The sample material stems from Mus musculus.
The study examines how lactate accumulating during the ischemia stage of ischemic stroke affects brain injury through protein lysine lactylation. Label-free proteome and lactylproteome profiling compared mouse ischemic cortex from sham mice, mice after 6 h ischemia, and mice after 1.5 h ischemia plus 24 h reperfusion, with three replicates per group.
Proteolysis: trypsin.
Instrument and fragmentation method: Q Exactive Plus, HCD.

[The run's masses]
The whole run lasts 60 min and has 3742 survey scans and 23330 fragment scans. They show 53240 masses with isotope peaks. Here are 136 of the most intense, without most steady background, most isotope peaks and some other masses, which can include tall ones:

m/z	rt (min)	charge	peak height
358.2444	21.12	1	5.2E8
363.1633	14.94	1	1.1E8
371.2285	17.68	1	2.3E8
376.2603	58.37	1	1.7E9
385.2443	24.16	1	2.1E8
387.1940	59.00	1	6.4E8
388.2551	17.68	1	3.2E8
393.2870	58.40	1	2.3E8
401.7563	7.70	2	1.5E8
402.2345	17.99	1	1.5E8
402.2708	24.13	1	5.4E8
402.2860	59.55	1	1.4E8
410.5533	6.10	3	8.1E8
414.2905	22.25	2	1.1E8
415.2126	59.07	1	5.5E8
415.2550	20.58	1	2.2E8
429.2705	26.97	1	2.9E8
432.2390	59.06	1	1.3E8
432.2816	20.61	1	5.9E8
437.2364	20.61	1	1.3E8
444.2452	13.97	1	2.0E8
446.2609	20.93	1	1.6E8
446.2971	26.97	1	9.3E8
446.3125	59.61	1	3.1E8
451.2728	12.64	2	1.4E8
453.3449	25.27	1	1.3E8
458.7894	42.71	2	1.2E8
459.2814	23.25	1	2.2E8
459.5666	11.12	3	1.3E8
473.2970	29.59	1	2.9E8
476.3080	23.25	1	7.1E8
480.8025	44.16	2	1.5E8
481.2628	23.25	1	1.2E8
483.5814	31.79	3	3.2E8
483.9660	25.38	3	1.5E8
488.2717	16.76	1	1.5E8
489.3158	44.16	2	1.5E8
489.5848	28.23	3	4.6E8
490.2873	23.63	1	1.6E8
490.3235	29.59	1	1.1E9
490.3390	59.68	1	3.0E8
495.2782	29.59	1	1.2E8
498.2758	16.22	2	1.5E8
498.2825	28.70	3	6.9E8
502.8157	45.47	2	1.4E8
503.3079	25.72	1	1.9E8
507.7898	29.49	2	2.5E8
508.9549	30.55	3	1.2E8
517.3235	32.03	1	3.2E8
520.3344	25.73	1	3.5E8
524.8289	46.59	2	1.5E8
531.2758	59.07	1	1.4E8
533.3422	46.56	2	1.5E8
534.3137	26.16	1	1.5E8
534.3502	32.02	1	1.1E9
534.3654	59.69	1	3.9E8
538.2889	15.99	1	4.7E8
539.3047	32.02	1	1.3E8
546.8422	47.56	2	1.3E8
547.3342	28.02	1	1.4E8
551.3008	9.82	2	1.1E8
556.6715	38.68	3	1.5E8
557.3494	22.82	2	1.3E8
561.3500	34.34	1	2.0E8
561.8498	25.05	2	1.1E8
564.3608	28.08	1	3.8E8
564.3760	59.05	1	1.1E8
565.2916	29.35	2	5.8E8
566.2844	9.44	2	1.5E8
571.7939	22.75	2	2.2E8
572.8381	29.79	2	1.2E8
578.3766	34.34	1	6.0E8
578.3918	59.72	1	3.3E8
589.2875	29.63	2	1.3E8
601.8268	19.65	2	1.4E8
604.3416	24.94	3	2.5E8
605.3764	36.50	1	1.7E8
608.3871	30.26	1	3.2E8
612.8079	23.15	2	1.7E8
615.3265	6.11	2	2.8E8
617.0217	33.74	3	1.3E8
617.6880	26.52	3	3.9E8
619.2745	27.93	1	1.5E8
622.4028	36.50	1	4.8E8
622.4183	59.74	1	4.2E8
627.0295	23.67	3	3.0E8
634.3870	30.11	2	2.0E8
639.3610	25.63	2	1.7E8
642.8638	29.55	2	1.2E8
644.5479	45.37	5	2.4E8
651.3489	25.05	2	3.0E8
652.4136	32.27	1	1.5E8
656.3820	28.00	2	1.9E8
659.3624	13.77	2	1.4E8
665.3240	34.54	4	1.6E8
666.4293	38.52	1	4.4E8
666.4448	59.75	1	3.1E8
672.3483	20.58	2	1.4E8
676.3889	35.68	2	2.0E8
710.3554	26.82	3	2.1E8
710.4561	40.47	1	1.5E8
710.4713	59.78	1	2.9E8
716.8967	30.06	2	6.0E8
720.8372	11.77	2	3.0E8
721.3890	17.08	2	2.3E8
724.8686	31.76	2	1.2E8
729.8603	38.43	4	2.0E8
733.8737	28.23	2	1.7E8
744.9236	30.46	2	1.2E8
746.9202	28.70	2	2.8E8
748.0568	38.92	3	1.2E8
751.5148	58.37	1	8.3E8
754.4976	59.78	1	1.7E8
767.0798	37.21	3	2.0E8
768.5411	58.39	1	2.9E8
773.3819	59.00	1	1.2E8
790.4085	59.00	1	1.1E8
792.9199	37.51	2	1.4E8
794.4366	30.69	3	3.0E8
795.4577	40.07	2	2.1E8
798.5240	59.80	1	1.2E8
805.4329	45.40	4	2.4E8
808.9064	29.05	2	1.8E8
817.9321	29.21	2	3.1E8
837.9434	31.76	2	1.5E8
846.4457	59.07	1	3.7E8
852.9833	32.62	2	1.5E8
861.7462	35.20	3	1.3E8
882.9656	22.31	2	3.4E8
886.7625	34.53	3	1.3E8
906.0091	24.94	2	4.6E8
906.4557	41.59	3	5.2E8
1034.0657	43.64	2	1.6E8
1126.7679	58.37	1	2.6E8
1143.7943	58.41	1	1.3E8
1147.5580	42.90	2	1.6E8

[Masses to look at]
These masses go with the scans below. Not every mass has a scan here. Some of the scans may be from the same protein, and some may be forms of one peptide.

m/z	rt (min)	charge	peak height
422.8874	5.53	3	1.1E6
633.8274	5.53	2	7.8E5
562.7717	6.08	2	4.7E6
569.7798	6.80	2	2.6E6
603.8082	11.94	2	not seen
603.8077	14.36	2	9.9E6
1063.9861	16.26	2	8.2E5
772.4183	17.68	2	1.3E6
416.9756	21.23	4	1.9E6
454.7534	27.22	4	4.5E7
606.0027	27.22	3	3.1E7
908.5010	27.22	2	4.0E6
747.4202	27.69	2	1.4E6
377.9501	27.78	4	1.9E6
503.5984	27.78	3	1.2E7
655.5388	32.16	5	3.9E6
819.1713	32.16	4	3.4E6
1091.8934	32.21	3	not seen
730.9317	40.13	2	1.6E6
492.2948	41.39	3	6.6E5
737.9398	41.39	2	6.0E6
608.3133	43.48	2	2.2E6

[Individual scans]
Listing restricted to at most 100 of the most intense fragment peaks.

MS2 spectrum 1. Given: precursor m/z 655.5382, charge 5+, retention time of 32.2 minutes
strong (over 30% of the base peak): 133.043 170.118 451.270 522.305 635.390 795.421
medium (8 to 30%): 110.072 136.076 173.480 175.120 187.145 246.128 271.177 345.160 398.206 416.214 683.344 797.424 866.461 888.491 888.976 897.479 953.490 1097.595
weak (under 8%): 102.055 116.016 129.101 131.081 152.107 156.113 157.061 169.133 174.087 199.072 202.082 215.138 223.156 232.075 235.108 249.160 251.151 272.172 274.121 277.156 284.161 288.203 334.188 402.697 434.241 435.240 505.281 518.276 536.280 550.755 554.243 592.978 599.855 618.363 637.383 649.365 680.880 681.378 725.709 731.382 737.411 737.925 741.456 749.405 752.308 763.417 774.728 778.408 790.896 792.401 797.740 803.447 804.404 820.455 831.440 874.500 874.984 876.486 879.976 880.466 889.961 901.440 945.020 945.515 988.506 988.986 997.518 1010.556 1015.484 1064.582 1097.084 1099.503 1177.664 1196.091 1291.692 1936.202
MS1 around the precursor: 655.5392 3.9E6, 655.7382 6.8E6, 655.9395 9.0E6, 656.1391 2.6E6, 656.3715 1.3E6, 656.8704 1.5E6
Suggested sequence: NSK(hib)PVHTTILNPHIHLMGDESAC(cam)IAYIR, probability 0.90
Source protein: Calcium/calmodulin-dependent protein kinase type II subunit alpha (Camk2a, P11798)
Ions assigned: y1 175.120, y2 288.203, y3 451.270, y4 522.305, y5 635.390, y6 795.421, y6^2 398.206, y7 866.461, y8 953.490, b2 202.082, b3 416.214, b6 749.405, b9 1064.582, b10 1177.664, b11 1291.692, b13^2 763.417, b15^2 888.491, b16^2 945.020, b17^2 1010.556, b19^3 731.382, y2-NH3 271.177, y3-NH3 434.241, y4-NH3 505.281, y5-NH3 618.363, b15-NH3^2 879.976, b21-NH3^2 1196.091, a2 174.087, internal TI-CO 187.145, internal TI 215.138, internal HI-CO 223.156, internal AC(cam) 232.075, internal AY 235.108, internal C(cam)I-CO 246.128, internal YI-CO 249.160, internal HI 251.151, internal C(cam)I 274.121, internal YI 277.156, internal PVH 334.188, internal AC(cam)I 345.160, internal PVHT 435.240, internal PVHTTI 649.365, imm(E) 102.055, imm(H) 110.072, imm(C(cam)) 133.043, imm(Y) 136.076, b16^2+i 945.515

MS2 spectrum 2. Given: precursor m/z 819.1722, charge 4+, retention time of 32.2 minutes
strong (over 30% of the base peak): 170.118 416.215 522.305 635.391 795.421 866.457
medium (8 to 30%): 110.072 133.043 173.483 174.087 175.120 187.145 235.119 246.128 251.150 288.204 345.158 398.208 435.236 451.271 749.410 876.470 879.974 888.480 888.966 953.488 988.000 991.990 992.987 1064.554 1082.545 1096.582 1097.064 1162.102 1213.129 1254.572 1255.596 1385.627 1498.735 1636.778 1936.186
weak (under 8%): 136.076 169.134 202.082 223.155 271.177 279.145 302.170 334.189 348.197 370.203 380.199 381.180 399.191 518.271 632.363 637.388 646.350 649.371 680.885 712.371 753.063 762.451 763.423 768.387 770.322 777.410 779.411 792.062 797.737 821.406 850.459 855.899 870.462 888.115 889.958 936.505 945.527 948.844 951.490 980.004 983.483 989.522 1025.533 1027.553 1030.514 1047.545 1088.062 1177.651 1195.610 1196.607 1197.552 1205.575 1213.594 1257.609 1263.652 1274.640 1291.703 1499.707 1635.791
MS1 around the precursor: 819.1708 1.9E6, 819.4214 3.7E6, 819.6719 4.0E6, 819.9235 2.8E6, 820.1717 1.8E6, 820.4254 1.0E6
The same neutral mass as scan 1, at another charge and at about the same time. Recurring here: that scan's y2, y3, y4, y5, y6, y6^2, y7 and y8.
Suggested sequence: NSK(hib)PVHTTILNPHIHLMGDESAC(cam)IAYIR, probability 0.90
Source protein: Calcium/calmodulin-dependent protein kinase type II subunit alpha (Camk2a, P11798)
Ions assigned: y1 175.120, y2 288.204, y3 451.271, y4 522.305, y5 635.391, y6 795.421, y6^2 398.208, y7 866.457, y8 953.488, y9 1082.545, y10 1197.552, y11 1254.572, y12 1385.627, y14 1635.791, y17^2 991.990, y20^2 1162.102, y23^3 888.115, b2 202.082, b3 416.215, b8 951.490, b9 1064.554, b10 1177.651, b11 1291.703, b11^2 646.350, b13^2 763.423, b15^2 888.480, b19^2 1096.582, y2-NH3 271.177, y17-NH3^2 983.483, b3-NH3 399.191, b9-NH3 1047.545, b15-NH3^2 879.974, b16-NH3^2 936.505, b19-NH3^2 1088.062, b21-H2O^2 1195.610, a2 174.087, internal HI-CO 223.155, internal PH 235.119, internal HI 251.150, internal SK(hib) 302.170, internal PVH 334.189, internal AC(cam)I 345.158, internal PVHT 435.236, internal PVHTTI 649.371, imm(H) 110.072, imm(C(cam)) 133.043, imm(Y) 136.076

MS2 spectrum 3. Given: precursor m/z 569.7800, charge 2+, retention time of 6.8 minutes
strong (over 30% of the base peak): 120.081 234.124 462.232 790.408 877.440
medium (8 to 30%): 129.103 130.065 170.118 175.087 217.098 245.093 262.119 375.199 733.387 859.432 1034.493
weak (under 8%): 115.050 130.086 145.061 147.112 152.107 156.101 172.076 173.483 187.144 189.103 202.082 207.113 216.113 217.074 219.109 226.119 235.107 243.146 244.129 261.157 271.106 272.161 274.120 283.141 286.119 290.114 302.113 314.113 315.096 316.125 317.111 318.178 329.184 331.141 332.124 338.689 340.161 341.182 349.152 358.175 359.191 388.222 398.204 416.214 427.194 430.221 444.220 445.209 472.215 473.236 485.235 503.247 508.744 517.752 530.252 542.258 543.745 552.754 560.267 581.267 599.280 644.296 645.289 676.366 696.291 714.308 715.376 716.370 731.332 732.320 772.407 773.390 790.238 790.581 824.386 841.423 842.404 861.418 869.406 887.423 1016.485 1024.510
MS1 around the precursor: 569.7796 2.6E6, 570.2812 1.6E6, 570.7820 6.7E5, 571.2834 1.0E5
Suggested sequence: NFSGGK(hib)SGGNK, probability 0.90
Source protein: Calcium/calmodulin-dependent protein kinase type II subunit alpha (Camk2a, P11798)
Ions assigned: y1 147.112, y2 261.157, y3 318.178, y4 375.199, y5 462.232, y6 676.366, y6^2 338.689, y7 733.387, y8 790.408, y9 877.440, y10 1024.510, b2 262.119, b3 349.152, y1-H2O 129.103, y1-NH3 130.086, y2-H2O 243.146, y2-NH3 244.129, y4-NH3 358.175, y5-H2O 444.220, y5-NH3 445.209, y7-H2O 715.376, y9-H2O 859.432, y9-H2O^2 430.221, b2-NH3 245.093, b3-H2O 331.141, b3-NH3 332.124, a2 234.124, internal GG 115.050, internal SG 145.061, internal SGG 202.082, internal FS-CO 207.113, internal FS-H2O 217.098, internal FS 235.107, internal GK(hib) 272.161, internal SGGN 316.125, internal GGK(hib) 329.184, internal GK(hib)S-H2O 341.182, internal GK(hib)S 359.191, internal SGGK(hib) 416.214, imm(F) 120.081

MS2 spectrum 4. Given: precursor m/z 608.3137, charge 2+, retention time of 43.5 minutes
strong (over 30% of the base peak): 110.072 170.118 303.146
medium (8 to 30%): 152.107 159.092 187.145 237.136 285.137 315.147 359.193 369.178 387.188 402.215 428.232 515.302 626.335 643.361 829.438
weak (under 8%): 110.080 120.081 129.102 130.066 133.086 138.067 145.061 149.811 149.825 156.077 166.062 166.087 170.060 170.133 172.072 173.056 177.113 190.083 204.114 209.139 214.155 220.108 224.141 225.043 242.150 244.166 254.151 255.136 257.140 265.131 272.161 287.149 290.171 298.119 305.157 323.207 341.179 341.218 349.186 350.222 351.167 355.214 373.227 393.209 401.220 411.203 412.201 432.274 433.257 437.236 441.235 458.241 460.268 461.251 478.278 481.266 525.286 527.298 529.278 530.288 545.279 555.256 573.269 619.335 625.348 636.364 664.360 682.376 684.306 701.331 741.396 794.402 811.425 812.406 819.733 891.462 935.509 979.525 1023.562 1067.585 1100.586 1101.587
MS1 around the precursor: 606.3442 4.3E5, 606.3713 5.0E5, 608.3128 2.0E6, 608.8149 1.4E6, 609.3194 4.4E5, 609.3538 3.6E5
Suggested sequence: DGK(hib)WQIVHF, probability 0.90
Source protein: Calcium/calmodulin-dependent protein kinase type II subunit alpha (Camk2a, P11798)
Ions assigned: y1 166.087, y2 303.146, y3 402.215, y4 515.302, y5 643.361, y6 829.438, y8 1100.586, b2 173.056, b3 387.188, b4 573.269, b5 701.331, b5^2 351.167, y2-H2O 285.137, y5-NH3 626.335, y6-NH3 812.406, b3-H2O 369.178, b4-H2O 555.256, b5-NH3 684.306, a2 145.061, a3 359.193, internal QIV 341.218, internal IVH 350.222, internal WQI 428.232, internal GK(hib)W 458.241, internal QIVH 478.278, internal WQIV 527.298, internal K(hib)WQ 529.278, imm(H) 110.072, imm(F) 120.081, imm(W) 159.092

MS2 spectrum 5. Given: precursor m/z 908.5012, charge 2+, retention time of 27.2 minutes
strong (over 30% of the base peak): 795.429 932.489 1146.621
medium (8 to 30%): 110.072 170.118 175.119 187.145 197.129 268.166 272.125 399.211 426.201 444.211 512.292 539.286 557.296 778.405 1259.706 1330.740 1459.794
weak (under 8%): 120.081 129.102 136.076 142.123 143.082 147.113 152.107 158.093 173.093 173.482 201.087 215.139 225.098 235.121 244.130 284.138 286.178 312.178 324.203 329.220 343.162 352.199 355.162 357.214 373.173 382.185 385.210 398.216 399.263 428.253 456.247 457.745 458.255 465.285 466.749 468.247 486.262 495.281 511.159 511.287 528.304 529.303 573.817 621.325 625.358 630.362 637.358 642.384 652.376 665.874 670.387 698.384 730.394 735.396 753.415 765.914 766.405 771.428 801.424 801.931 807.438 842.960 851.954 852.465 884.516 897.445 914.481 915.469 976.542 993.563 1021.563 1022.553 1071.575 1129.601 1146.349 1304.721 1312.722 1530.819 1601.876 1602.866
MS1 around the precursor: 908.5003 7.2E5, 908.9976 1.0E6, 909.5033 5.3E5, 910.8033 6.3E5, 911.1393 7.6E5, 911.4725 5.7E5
Suggested sequence: ITAAEALK(hib)HPWISHR, probability 0.90
Source protein: Calcium/calmodulin-dependent protein kinase type II subunit alpha (Camk2a, P11798)
Ions assigned: y1 175.119, y2 312.178, y3 399.211, y4 512.292, y5 698.384, y6 795.429, y7 932.489, y7^2 466.749, y8 1146.621, y8^2 573.817, y9 1259.706, y9^2 630.362, y10 1330.740, y10^2 665.874, y11 1459.794, y11^2 730.394, y12 1530.819, y12^2 765.914, y13 1601.876, y13^2 801.424, y14^2 851.954, b2 215.139, b3 286.178, b4 357.214, b5 486.262, b6 557.296, b7 670.387, b8 884.516, b9 1021.563, b9^2 511.287, b11 1304.721, y1-NH3 158.093, y3-NH3 382.185, y6-NH3 778.405, y7-H2O 914.481, y7-NH3 915.469, y7-H2O^2 457.745, y8-NH3 1129.601, y10-H2O 1312.722, y14-H2O^2 842.960, b2-H2O 197.129, b3-H2O 268.166, b5-H2O 468.247, b6-H2O 539.286, b7-H2O 652.376, a2 187.145, a4 329.220, a6 529.303, a7 642.384, internal AA 143.082, internal TA 173.093, internal AE 201.087, internal SH 225.098, internal HP 235.121, internal TAA 244.130, internal AAE 272.125, internal PW 284.138, internal K(hib)H-CO 324.203, internal AAEA 343.162, internal K(hib)H 352.199, internal TAAE 373.173, internal AEAL 385.210, internal ALK(hib) 399.263, internal LK(hib)H 465.285, internal EALK(hib) 528.304, imm(H) 110.072, y13^2+i 801.931, y13+i 1602.866

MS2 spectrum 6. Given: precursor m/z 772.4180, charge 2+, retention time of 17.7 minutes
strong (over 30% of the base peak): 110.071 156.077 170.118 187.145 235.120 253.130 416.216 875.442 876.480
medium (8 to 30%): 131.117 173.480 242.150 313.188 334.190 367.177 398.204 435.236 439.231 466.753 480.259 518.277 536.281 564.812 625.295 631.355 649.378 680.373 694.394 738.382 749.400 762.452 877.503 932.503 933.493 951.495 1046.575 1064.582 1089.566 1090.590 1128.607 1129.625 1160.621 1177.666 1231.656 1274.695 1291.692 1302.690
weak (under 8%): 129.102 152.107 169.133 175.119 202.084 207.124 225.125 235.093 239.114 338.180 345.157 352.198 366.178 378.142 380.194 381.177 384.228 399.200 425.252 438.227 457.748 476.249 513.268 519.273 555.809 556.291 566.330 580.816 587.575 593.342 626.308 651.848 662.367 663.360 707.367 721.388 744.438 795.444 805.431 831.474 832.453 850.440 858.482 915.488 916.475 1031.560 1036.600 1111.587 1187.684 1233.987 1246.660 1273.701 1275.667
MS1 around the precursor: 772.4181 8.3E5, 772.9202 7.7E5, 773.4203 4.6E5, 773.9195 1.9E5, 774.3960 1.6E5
Against scan 1, the neutral mass is about 1729.83 Da lighter. Recurring here: scan 1's b2, b3, b6, b9, b10 and b11.
Suggested sequence: NSK(hib)PVHTTILNPH, probability 0.90
Source protein: Calcium/calmodulin-dependent protein kinase type II subunit alpha (Camk2a, P11798)
Ions assigned: y1 156.077, y2 253.130, y3 367.177, y4 480.259, y5 593.342, y6 694.394, y7 795.444, y8 932.503, y8^2 466.753, y9 1031.560, y10 1128.607, y10^2 564.812, b2 202.084, b3 416.216, b4 513.268, b6 749.400, b7 850.440, b8 951.495, b8^2 476.249, b9 1064.582, b10 1177.666, b11 1291.692, y2-H2O 235.120, y8-H2O^2 457.748, y10-NH3 1111.587, y10-H2O^2 555.809, y10-NH3^2 556.291, y11-NH3^2 663.360, b3-H2O 398.204, b8-H2O 933.493, b9-H2O 1046.575, b10-NH3 1160.621, b10-NH3^2 580.816, b11-H2O 1273.701, b11-NH3 1274.695, internal HT 239.114, internal PVH 334.190, internal PVHT 435.236, internal VHTT 439.231, internal PVHTT 536.281, imm(H) 110.071

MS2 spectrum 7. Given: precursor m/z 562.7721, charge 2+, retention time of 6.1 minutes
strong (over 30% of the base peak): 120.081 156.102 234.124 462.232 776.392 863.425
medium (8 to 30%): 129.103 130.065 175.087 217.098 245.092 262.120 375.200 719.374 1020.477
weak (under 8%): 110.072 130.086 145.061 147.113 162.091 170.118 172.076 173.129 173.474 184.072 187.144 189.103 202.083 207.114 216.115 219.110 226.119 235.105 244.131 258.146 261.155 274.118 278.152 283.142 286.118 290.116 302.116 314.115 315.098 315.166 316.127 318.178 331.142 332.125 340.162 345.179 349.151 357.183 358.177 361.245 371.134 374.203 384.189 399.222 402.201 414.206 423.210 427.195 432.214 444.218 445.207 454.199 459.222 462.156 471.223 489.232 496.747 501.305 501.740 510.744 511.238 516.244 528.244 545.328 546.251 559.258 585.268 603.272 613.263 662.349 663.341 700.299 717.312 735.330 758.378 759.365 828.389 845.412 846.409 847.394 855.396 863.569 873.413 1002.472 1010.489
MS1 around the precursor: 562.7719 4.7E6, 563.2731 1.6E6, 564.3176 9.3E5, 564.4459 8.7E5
Against scan 3, this peptide measures about 14.02 Da lighter. The peaks in common include that scan's b2, b3, y1, y2, y3, y4 and y5. Moved by the same mass: scan 3's y6 to 662.349, y7 to 719.374, y8 to 776.392, y9 to 863.425, y10 to 1010.489.
Suggested sequence: NFSGGK(lac)SGGNK, probability 0.90
Source protein: Calcium/calmodulin-dependent protein kinase type II subunit alpha (Camk2a, P11798)
Ions assigned: y1 147.113, y2 261.155, y3 318.178, y4 375.200, y5 462.232, y6 662.349, y7 719.374, y8 776.392, y9 863.425, y9^2 432.214, y10 1010.489, b2 262.120, b3 349.151, y1-H2O 129.103, y1-NH3 130.086, y2-NH3 244.131, y4-NH3 358.177, y5-H2O 444.218, y5-NH3 445.207, y8-H2O 758.378, y8-NH3 759.365, y9-H2O 845.412, y9-H2O^2 423.210, y10-H2O^2 496.747, b2-NH3 245.092, b3-H2O 331.142, b3-NH3 332.125, a2 234.124, internal SG 145.061, internal SGG-H2O 184.072, internal SGG 202.083, internal GK(lac) 258.146, internal GGK(lac) 315.166, internal SGGN 316.127, internal GK(lac)S 345.179, internal SGGK(lac) 402.201, imm(F) 120.081

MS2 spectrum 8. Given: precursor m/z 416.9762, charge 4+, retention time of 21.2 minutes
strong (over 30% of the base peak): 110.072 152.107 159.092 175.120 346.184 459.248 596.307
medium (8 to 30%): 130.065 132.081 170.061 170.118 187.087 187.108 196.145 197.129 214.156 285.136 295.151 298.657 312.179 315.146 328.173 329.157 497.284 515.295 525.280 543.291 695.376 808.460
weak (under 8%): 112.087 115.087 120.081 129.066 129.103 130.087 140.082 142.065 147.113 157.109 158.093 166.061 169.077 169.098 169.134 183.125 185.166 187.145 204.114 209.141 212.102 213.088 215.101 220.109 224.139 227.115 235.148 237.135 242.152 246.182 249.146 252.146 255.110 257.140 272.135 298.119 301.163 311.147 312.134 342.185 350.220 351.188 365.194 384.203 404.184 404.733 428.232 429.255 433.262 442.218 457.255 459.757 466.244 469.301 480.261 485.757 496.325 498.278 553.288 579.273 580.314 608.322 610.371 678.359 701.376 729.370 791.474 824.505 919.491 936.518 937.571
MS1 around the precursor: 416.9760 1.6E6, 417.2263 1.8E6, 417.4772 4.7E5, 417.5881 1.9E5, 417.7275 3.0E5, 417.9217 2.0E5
Suggested sequence: RDGK(hib)WQIVHFHR, probability 0.90
Source protein: Calcium/calmodulin-dependent protein kinase type II subunit alpha (Camk2a, P11798)
Ions assigned: y1 175.120, y2 312.179, y3 459.248, y4 596.307, y4^2 298.657, y5 695.376, y6 808.460, y6^2 404.733, y7 936.518, b2 272.135, b3 329.157, b4 543.291, b5 729.370, b7^2 485.757, y1-H2O 157.109, y1-NH3 158.093, y2-NH3 295.151, y3-NH3 442.218, y7-NH3 919.491, y8-NH3^2 553.288, b2-NH3 255.110, b3-H2O 311.147, b3-NH3 312.134, b4-H2O 525.280, a3 301.163, a4 515.295, a5 701.376, internal VH-CO 209.141, internal QI-CO 214.156, internal VH 237.135, internal QI 242.152, internal HF-CO 257.140, internal HF 285.136, internal WQ 315.146, internal IVH 350.220, internal VHF 384.203, internal WQI 428.232, imm(H) 110.072, imm(R-NH3) 112.087, imm(F) 120.081, imm(W) 159.092

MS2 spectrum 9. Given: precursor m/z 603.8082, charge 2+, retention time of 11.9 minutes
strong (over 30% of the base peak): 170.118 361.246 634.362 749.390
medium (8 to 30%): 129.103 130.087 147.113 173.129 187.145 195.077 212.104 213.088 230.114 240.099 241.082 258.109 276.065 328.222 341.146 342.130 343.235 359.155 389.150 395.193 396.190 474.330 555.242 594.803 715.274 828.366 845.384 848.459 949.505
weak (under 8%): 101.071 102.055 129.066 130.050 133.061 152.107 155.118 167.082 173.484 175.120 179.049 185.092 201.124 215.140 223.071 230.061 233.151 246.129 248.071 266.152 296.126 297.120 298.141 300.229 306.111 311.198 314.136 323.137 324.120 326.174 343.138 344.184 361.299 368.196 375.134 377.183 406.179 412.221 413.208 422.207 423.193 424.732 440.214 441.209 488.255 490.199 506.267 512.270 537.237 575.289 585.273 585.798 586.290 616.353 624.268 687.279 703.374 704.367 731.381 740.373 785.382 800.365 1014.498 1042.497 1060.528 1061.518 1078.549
Suggested sequence: QETVDC(cam)LK(hib)K, probability 0.90
Source protein: Calcium/calmodulin-dependent protein kinase type II subunit alpha (Camk2a, P11798) (or a close relative)
Ions assigned: y1 147.113, y2 361.246, y3 474.330, y4 634.362, y5 749.390, y6 848.459, y6^2 424.732, y7 949.505, y8 1078.549, b2 258.109, b3 359.155, y1-H2O 129.103, y1-NH3 130.087, y2-H2O 343.235, y4-H2O 616.353, y5-H2O 731.381, y8-NH3 1061.518, b2-H2O 240.099, b2-NH3 241.082, b3-H2O 341.146, b3-NH3 342.130, b4-H2O 440.214, b5-H2O 555.242, b6-H2O 715.274, b7-H2O 828.366, b8-H2O 1042.497, a1 101.071, a2 230.114, parent-H2O^2 594.803, internal TV-CO 173.129, internal TV 201.124, internal DC(cam)-CO 248.071, internal DC(cam) 276.065, internal LK(hib)-CO 300.229, internal LK(hib) 328.222, internal VDC(cam) 375.134, internal DC(cam)L 389.150, internal C(cam)LK(hib) 488.255, imm(E) 102.055

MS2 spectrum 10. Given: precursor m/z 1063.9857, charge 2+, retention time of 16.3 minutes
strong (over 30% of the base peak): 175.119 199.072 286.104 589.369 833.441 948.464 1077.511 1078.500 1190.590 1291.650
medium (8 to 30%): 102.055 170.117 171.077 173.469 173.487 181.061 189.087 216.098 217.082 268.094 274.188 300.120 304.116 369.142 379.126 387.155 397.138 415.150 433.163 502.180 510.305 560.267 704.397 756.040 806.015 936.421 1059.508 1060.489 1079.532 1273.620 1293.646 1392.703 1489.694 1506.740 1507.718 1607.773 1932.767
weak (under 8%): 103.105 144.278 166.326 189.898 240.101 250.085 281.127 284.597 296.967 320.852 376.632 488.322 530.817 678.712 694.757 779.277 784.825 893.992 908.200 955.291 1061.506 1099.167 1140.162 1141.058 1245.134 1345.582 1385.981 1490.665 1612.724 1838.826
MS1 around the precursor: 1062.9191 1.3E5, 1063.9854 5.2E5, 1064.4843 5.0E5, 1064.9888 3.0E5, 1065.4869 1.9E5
Suggested sequence: ESSESTNTTIEDEDTK(hib)VR, probability 0.90
Source protein: Calcium/calmodulin-dependent protein kinase type II subunit alpha (Camk2a, P11798)
Ions assigned: y1 175.119, y2 274.188, y3 488.322, y4 589.369, y5 704.397, y6 833.441, y7 948.464, y8 1077.511, y9 1190.590, y10 1291.650, y11 1392.703, y12 1506.740, y13 1607.773, b2 217.082, b3 304.116, b4 433.163, y8-H2O 1059.508, y8-NH3 1060.489, y10-H2O 1273.620, y12-NH3 1489.694, b2-H2O 199.072, b3-H2O 286.104, b4-H2O 415.150, b5-H2O 502.180, a1 102.055, a2 189.087, internal TN 216.098

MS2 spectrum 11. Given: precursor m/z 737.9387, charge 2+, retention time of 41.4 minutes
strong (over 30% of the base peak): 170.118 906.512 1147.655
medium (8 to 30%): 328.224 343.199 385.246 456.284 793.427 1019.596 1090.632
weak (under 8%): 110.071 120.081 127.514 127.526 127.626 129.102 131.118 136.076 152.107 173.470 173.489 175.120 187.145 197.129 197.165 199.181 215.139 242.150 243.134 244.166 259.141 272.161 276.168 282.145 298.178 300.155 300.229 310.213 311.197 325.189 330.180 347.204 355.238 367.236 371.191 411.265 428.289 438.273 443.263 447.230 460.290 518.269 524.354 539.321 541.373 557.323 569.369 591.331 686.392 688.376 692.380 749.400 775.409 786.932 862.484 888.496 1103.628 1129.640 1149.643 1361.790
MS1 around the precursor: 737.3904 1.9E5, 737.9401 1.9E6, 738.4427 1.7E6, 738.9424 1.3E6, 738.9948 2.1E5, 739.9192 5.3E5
Suggested sequence: LK(hib)GAILTTMLATR, probability 0.90
Source protein: Calcium/calmodulin-dependent protein kinase type II subunit alpha (Camk2a, P11798) (or a close relative)
Ions assigned: y1 175.120, y2 276.168, y3 347.204, y4 460.290, y5 591.331, y6 692.380, y7 793.427, y8 906.512, y9 1019.596, y10 1090.632, y11 1147.655, y12 1361.790, b2 328.224, b3 385.246, b4 456.284, b5 569.369, y2-NH3 259.141, y3-NH3 330.180, y4-NH3 443.263, y7-H2O 775.409, y8-H2O 888.496, y11-H2O 1129.640, b2-H2O 310.213, b2-NH3 311.197, b3-H2O 367.236, b4-H2O 438.273, a2 300.229, a4 428.289, a5 541.373, internal LT-CO 187.145, internal LT-H2O 197.129, internal LT 215.139, internal GAI 242.150, internal K(hib)G-CO 244.166, internal K(hib)G 272.161, internal K(hib)GA 343.199, internal GAIL 355.238, internal LTTM 447.230

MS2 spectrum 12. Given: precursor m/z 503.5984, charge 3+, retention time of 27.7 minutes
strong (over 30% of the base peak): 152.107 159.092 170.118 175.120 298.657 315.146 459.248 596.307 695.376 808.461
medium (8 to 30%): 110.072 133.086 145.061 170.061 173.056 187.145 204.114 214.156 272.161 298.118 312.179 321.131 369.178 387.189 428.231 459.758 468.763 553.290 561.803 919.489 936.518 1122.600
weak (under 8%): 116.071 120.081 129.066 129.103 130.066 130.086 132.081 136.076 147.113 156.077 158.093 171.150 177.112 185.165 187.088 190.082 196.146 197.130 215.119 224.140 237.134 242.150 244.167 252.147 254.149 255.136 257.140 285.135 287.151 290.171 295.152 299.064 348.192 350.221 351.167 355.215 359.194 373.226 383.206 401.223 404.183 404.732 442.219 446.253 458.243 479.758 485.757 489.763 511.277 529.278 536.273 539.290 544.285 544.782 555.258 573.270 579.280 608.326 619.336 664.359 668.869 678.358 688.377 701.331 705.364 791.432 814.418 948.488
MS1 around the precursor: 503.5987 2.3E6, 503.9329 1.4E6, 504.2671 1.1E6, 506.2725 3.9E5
Relative to scan 8, this peptide measures about 156.10 Da lighter. The peaks in common include that scan's y2, y3, y4, y4^2, y5, y6, y6^2 and y7. Moved by the same mass: scan 8's b3 to 173.056 (b2 here), b4 to 387.189 (b3 here), b5 to 573.270 (b4 here).
Suggested sequence: DGK(hib)WQIVHFHR, probability 0.90
Source protein: Calcium/calmodulin-dependent protein kinase type II subunit alpha (Camk2a, P11798)
Ions assigned: y1 175.120, y2 312.179, y3 459.248, y4 596.307, y4^2 298.657, y5 695.376, y5^2 348.192, y6 808.461, y6^2 404.732, y7 936.518, y7^2 468.763, y8 1122.600, y8^2 561.803, y9^2 668.869, b2 173.056, b3 387.189, b4 573.270, b5 701.331, b5^2 351.167, b6 814.418, y1-NH3 158.093, y2-NH3 295.152, y3-NH3 442.219, y4-NH3 579.280, y6-NH3 791.432, y7-NH3 919.489, y8-NH3^2 553.290, b3-H2O 369.178, b4-H2O 555.258, a2 145.061, a3 359.194, internal QI-CO 214.156, internal VH 237.134, internal QI 242.150, internal GK(hib)-CO 244.167, internal HF-CO 257.140, internal GK(hib) 272.161, internal HF 285.135, internal WQ-CO 287.151, internal WQ 315.146, internal IVH 350.221, internal WQI 428.231, internal GK(hib)W 458.243, internal K(hib)WQ 529.278, imm(H) 110.072, imm(F) 120.081, imm(W) 159.092

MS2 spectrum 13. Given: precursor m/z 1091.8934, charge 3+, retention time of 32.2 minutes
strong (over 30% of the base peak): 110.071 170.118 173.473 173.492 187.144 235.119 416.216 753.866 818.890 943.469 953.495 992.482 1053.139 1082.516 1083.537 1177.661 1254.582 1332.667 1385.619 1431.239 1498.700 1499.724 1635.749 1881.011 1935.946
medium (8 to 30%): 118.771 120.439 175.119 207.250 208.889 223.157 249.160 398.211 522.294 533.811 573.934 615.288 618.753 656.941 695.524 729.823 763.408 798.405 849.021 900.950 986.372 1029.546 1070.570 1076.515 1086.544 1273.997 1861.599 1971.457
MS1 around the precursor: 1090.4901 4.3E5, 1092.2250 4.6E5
Suggested sequence: NSK(hib)PVHTTILNPHIHLMGDESAC(cam)IAYIR, probability 0.35
Source protein: Calcium/calmodulin-dependent protein kinase type II subunit alpha (Camk2a, P11798), if the peptide is right
Ions assigned: y1 175.119, y4 522.294, y6^2 398.211, y8 953.495, y9 1082.516, y11 1254.582, y12 1385.619, y13 1498.700, y14 1635.749, y16^2 943.469, b3 416.216, b10 1177.661, b13^2 763.408, imm(H) 110.071

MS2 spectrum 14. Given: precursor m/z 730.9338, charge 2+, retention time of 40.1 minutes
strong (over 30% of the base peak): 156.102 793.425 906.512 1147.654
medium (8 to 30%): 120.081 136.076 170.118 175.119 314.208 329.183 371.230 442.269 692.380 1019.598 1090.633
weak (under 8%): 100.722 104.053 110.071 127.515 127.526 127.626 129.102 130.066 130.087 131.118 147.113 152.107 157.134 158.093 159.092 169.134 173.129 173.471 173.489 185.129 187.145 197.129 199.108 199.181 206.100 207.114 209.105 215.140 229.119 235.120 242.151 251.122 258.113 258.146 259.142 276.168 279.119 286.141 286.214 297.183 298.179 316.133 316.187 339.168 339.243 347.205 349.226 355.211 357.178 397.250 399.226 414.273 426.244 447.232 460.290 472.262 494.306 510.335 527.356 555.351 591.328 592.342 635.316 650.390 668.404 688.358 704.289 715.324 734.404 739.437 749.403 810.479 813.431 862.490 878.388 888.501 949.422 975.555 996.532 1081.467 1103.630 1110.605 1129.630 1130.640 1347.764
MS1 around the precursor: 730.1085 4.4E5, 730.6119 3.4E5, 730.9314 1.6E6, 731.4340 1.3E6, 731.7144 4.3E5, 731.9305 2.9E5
Against scan 11, this peptide measures about 14.01 Da lighter. The peaks in common include that scan's y4, y5, y6, y7, y8, y9, y10 and y11. Moved by the same mass: scan 11's b2 to 314.208, b3 to 371.230, b4 to 442.269, b5 to 555.351, y12 to 1347.764.
Suggested sequence: LK(lac)GAILTTMLATR, probability 0.90
Source protein: Calcium/calmodulin-dependent protein kinase type II subunit alpha (Camk2a, P11798) (or a close relative)
Ions assigned: y1 175.119, y2 276.168, y3 347.205, y4 460.290, y5 591.328, y6 692.380, y7 793.425, y8 906.512, y9 1019.598, y10 1090.633, y11 1147.654, y12 1347.764, b2 314.208, b3 371.230, b4 442.269, b5 555.351, y1-NH3 158.093, y2-NH3 259.142, y8-H2O 888.501, y11-NH3 1130.640, b2-NH3 297.183, a2 286.214, a4 414.273, a5 527.356, internal AI-CO 157.134, internal AI 185.129, internal LT-CO 187.145, internal LT-H2O 197.129, internal LT 215.140, internal GAI 242.151, internal K(lac)G 258.146, internal LTT-H2O 298.179, internal LTT 316.187, internal K(lac)GA 329.183, internal LTTM 447.232, imm(M) 104.053

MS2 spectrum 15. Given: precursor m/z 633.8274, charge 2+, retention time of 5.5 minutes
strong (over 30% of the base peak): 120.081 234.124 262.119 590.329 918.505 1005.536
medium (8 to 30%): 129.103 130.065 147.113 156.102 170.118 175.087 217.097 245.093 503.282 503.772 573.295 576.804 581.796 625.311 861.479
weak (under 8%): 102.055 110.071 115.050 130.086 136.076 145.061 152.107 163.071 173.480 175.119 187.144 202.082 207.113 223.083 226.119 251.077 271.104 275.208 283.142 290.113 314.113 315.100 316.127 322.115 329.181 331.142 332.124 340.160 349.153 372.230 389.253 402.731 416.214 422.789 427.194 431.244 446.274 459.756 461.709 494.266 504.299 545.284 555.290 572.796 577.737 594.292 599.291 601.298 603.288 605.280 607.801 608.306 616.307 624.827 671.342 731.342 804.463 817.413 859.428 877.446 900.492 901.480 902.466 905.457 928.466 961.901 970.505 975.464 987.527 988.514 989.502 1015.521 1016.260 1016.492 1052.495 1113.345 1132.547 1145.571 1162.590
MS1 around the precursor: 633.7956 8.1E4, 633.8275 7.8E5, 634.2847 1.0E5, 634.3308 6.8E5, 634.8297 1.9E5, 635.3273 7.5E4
Relative to scan 3, this peptide measures about 128.09 Da heavier. Shared peaks include scan 3's b2, b3 and y1. Shifted by that mass, divided by the ion's charge: that scan's y2 to 389.253 (y3 here), y3 to 446.274 (y4 here), y5 to 590.329 (y6 here), y6 to 804.463 (y7 here), y6^2 to 402.731 (y7^2 here).
Suggested sequence: NFSGGK(hib)SGGNKK, probability 0.90
Source protein: Calcium/calmodulin-dependent protein kinase type II subunit alpha (Camk2a, P11798)
Ions assigned: y1 147.113, y2 275.208, y3 389.253, y4 446.274, y6 590.329, y7 804.463, y7^2 402.731, y8 861.479, y8^2 431.244, y9 918.505, y9^2 459.756, y10 1005.536, y11^2 576.804, b2 262.119, b3 349.153, y1-H2O 129.103, y1-NH3 130.086, y3-NH3 372.230, y6-NH3 573.295, y9-H2O 900.492, y9-NH3 901.480, y10-H2O 987.527, y10-NH3 988.514, y10-H2O^2 494.266, b2-NH3 245.093, b3-H2O 331.142, b3-NH3 332.124, a2 234.124, parent-H2O^2 624.827, parent-NH3^2 625.311, internal GG 115.050, internal SG 145.061, internal SGG 202.082, internal SGGN 316.127, internal GGK(hib) 329.181, internal SGGK(hib) 416.214, imm(F) 120.081

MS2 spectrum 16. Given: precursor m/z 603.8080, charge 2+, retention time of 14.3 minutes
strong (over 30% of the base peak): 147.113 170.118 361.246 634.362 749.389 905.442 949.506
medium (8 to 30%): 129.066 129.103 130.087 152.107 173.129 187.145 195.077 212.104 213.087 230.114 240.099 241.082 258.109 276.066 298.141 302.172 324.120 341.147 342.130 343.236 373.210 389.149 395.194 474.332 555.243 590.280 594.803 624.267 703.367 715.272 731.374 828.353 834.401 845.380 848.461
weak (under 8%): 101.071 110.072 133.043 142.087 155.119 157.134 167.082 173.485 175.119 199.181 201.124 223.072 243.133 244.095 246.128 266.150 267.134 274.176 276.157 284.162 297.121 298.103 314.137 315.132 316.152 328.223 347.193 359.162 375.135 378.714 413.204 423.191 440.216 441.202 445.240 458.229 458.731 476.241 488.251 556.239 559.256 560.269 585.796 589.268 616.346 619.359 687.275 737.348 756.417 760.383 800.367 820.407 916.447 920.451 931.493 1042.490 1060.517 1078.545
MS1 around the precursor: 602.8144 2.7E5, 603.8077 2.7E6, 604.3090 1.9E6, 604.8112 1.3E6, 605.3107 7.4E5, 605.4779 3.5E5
The same precursor as scan 9, but 2 min later. Recurring here: that scan's y1, y2, y3, y4, y5, y6, y7 and y8.
Suggested sequence: QETVDC(cam)LK(hib)K, probability 0.90
Source protein: Calcium/calmodulin-dependent protein kinase type II subunit alpha (Camk2a, P11798) (or a close relative)
Ions assigned: y1 147.113, y2 361.246, y3 474.332, y4 634.362, y5 749.389, y6 848.461, y7 949.506, y8 1078.545, b2 258.109, b3 359.162, b4 458.229, y1-H2O 129.103, y1-NH3 130.087, y2-H2O 343.236, y5-H2O 731.374, y7-H2O 931.493, b2-H2O 240.099, b2-NH3 241.082, b3-H2O 341.147, b3-NH3 342.130, b4-H2O 440.216, b4-NH3 441.202, b5-H2O 555.243, b6-H2O 715.272, b7-H2O 828.353, b8-H2O 1042.490, a1 101.071, a2 230.114, parent-H2O^2 594.803, internal TV-CO 173.129, internal TV 201.124, internal DC(cam) 276.066, internal TVD-H2O 298.141, internal TVD 316.152, internal LK(hib) 328.223, internal VDC(cam) 375.135, internal DC(cam)L 389.149, imm(C(cam)) 133.043

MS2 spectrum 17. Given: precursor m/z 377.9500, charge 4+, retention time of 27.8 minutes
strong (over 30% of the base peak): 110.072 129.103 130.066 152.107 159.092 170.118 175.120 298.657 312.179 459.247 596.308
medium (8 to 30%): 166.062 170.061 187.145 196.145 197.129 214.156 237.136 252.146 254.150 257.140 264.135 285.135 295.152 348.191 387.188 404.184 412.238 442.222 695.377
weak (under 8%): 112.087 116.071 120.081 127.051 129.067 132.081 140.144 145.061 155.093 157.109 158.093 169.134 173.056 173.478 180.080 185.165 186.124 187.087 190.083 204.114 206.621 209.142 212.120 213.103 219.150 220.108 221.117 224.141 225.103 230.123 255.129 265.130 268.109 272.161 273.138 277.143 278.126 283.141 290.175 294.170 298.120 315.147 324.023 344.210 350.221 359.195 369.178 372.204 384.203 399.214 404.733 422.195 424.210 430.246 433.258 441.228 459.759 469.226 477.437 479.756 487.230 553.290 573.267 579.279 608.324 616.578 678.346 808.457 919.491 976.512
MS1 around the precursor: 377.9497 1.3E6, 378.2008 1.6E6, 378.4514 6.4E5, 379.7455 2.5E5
Same neutral mass as scan 12, at another charge and at about the same time. Shared peaks include scan 12's y2, y3, y4, y4^2, y5, y5^2, y6 and y6^2.
Suggested sequence: DGK(hib)WQIVHFHR, probability 0.90
Source protein: Calcium/calmodulin-dependent protein kinase type II subunit alpha (Camk2a, P11798)
Ions assigned: y1 175.120, y2 312.179, y3 459.247, y4 596.308, y4^2 298.657, y5 695.377, y5^2 348.191, y6 808.457, y6^2 404.733, b2 173.056, b3 387.188, b4 573.267, y1-H2O 157.109, y1-NH3 158.093, y2-H2O 294.170, y2-NH3 295.152, y3-NH3 442.222, y4-NH3 579.279, y5-NH3 678.346, y7-NH3 919.491, y8-NH3^2 553.290, b3-H2O 369.178, a2 145.061, a3 359.195, internal VH-CO 209.142, internal VH 237.136, internal HF-CO 257.140, internal GK(hib) 272.161, internal HF 285.135, internal WQ 315.147, internal IVH 350.221, internal VHF 384.203, internal HFH 422.195, imm(H) 110.072, imm(R-NH3) 112.087, imm(F) 120.081, imm(W) 159.092

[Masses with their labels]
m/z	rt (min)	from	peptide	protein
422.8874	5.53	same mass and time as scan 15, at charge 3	NFSGGK(hib)SGGNKK	Camk2a
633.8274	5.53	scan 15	NFSGGK(hib)SGGNKK	Camk2a
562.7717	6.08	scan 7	NFSGGK(lac)SGGNK	Camk2a
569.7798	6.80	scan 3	NFSGGK(hib)SGGNK	Camk2a
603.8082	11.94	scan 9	QETVDC(cam)LK(hib)K	Camk2a (or a close relative)
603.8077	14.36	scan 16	QETVDC(cam)LK(hib)K	Camk2a (or a close relative)
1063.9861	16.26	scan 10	ESSESTNTTIEDEDTK(hib)VR	Camk2a
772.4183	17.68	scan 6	NSK(hib)PVHTTILNPH	Camk2a
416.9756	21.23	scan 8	RDGK(hib)WQIVHFHR	Camk2a
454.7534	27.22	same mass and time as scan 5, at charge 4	ITAAEALK(hib)HPWISHR	Camk2a
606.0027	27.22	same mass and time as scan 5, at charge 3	ITAAEALK(hib)HPWISHR	Camk2a
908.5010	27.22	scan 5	ITAAEALK(hib)HPWISHR	Camk2a
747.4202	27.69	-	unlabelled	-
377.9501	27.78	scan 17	DGK(hib)WQIVHFHR	Camk2a
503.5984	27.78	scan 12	DGK(hib)WQIVHFHR	Camk2a
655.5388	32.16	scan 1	NSK(hib)PVHTTILNPHIHLMGDESAC(cam)IAYIR	Camk2a
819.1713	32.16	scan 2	NSK(hib)PVHTTILNPHIHLMGDESAC(cam)IAYIR	Camk2a
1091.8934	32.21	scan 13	NSK(hib)PVHTTILNPHIHLMGDESAC(cam)IAYIR (only a guess)	Camk2a, if the peptide is right
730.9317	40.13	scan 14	LK(lac)GAILTTMLATR	Camk2a (or a close relative)
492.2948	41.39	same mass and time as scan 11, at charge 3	LK(hib)GAILTTMLATR	Camk2a (or a close relative)
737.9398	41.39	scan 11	LK(hib)GAILTTMLATR	Camk2a (or a close relative)
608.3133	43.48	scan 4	DGK(hib)WQIVHF	Camk2a

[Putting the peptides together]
- Scans 1, 2, 3, 4, 5, 6, 7, 8, 9, 10, 11, 12, 14, 15, 16 and 17: 11 peptides of Calcium/calmodulin-dependent protein kinase type II subunit alpha (Camk2a, P11798). These scans cover residues 260-274, 284-292, 299-323, 329-346, 406-433 and 458-469 of its 478 residues. 2 of the peptides could also come from a close relative. Scan 13 may belong here too.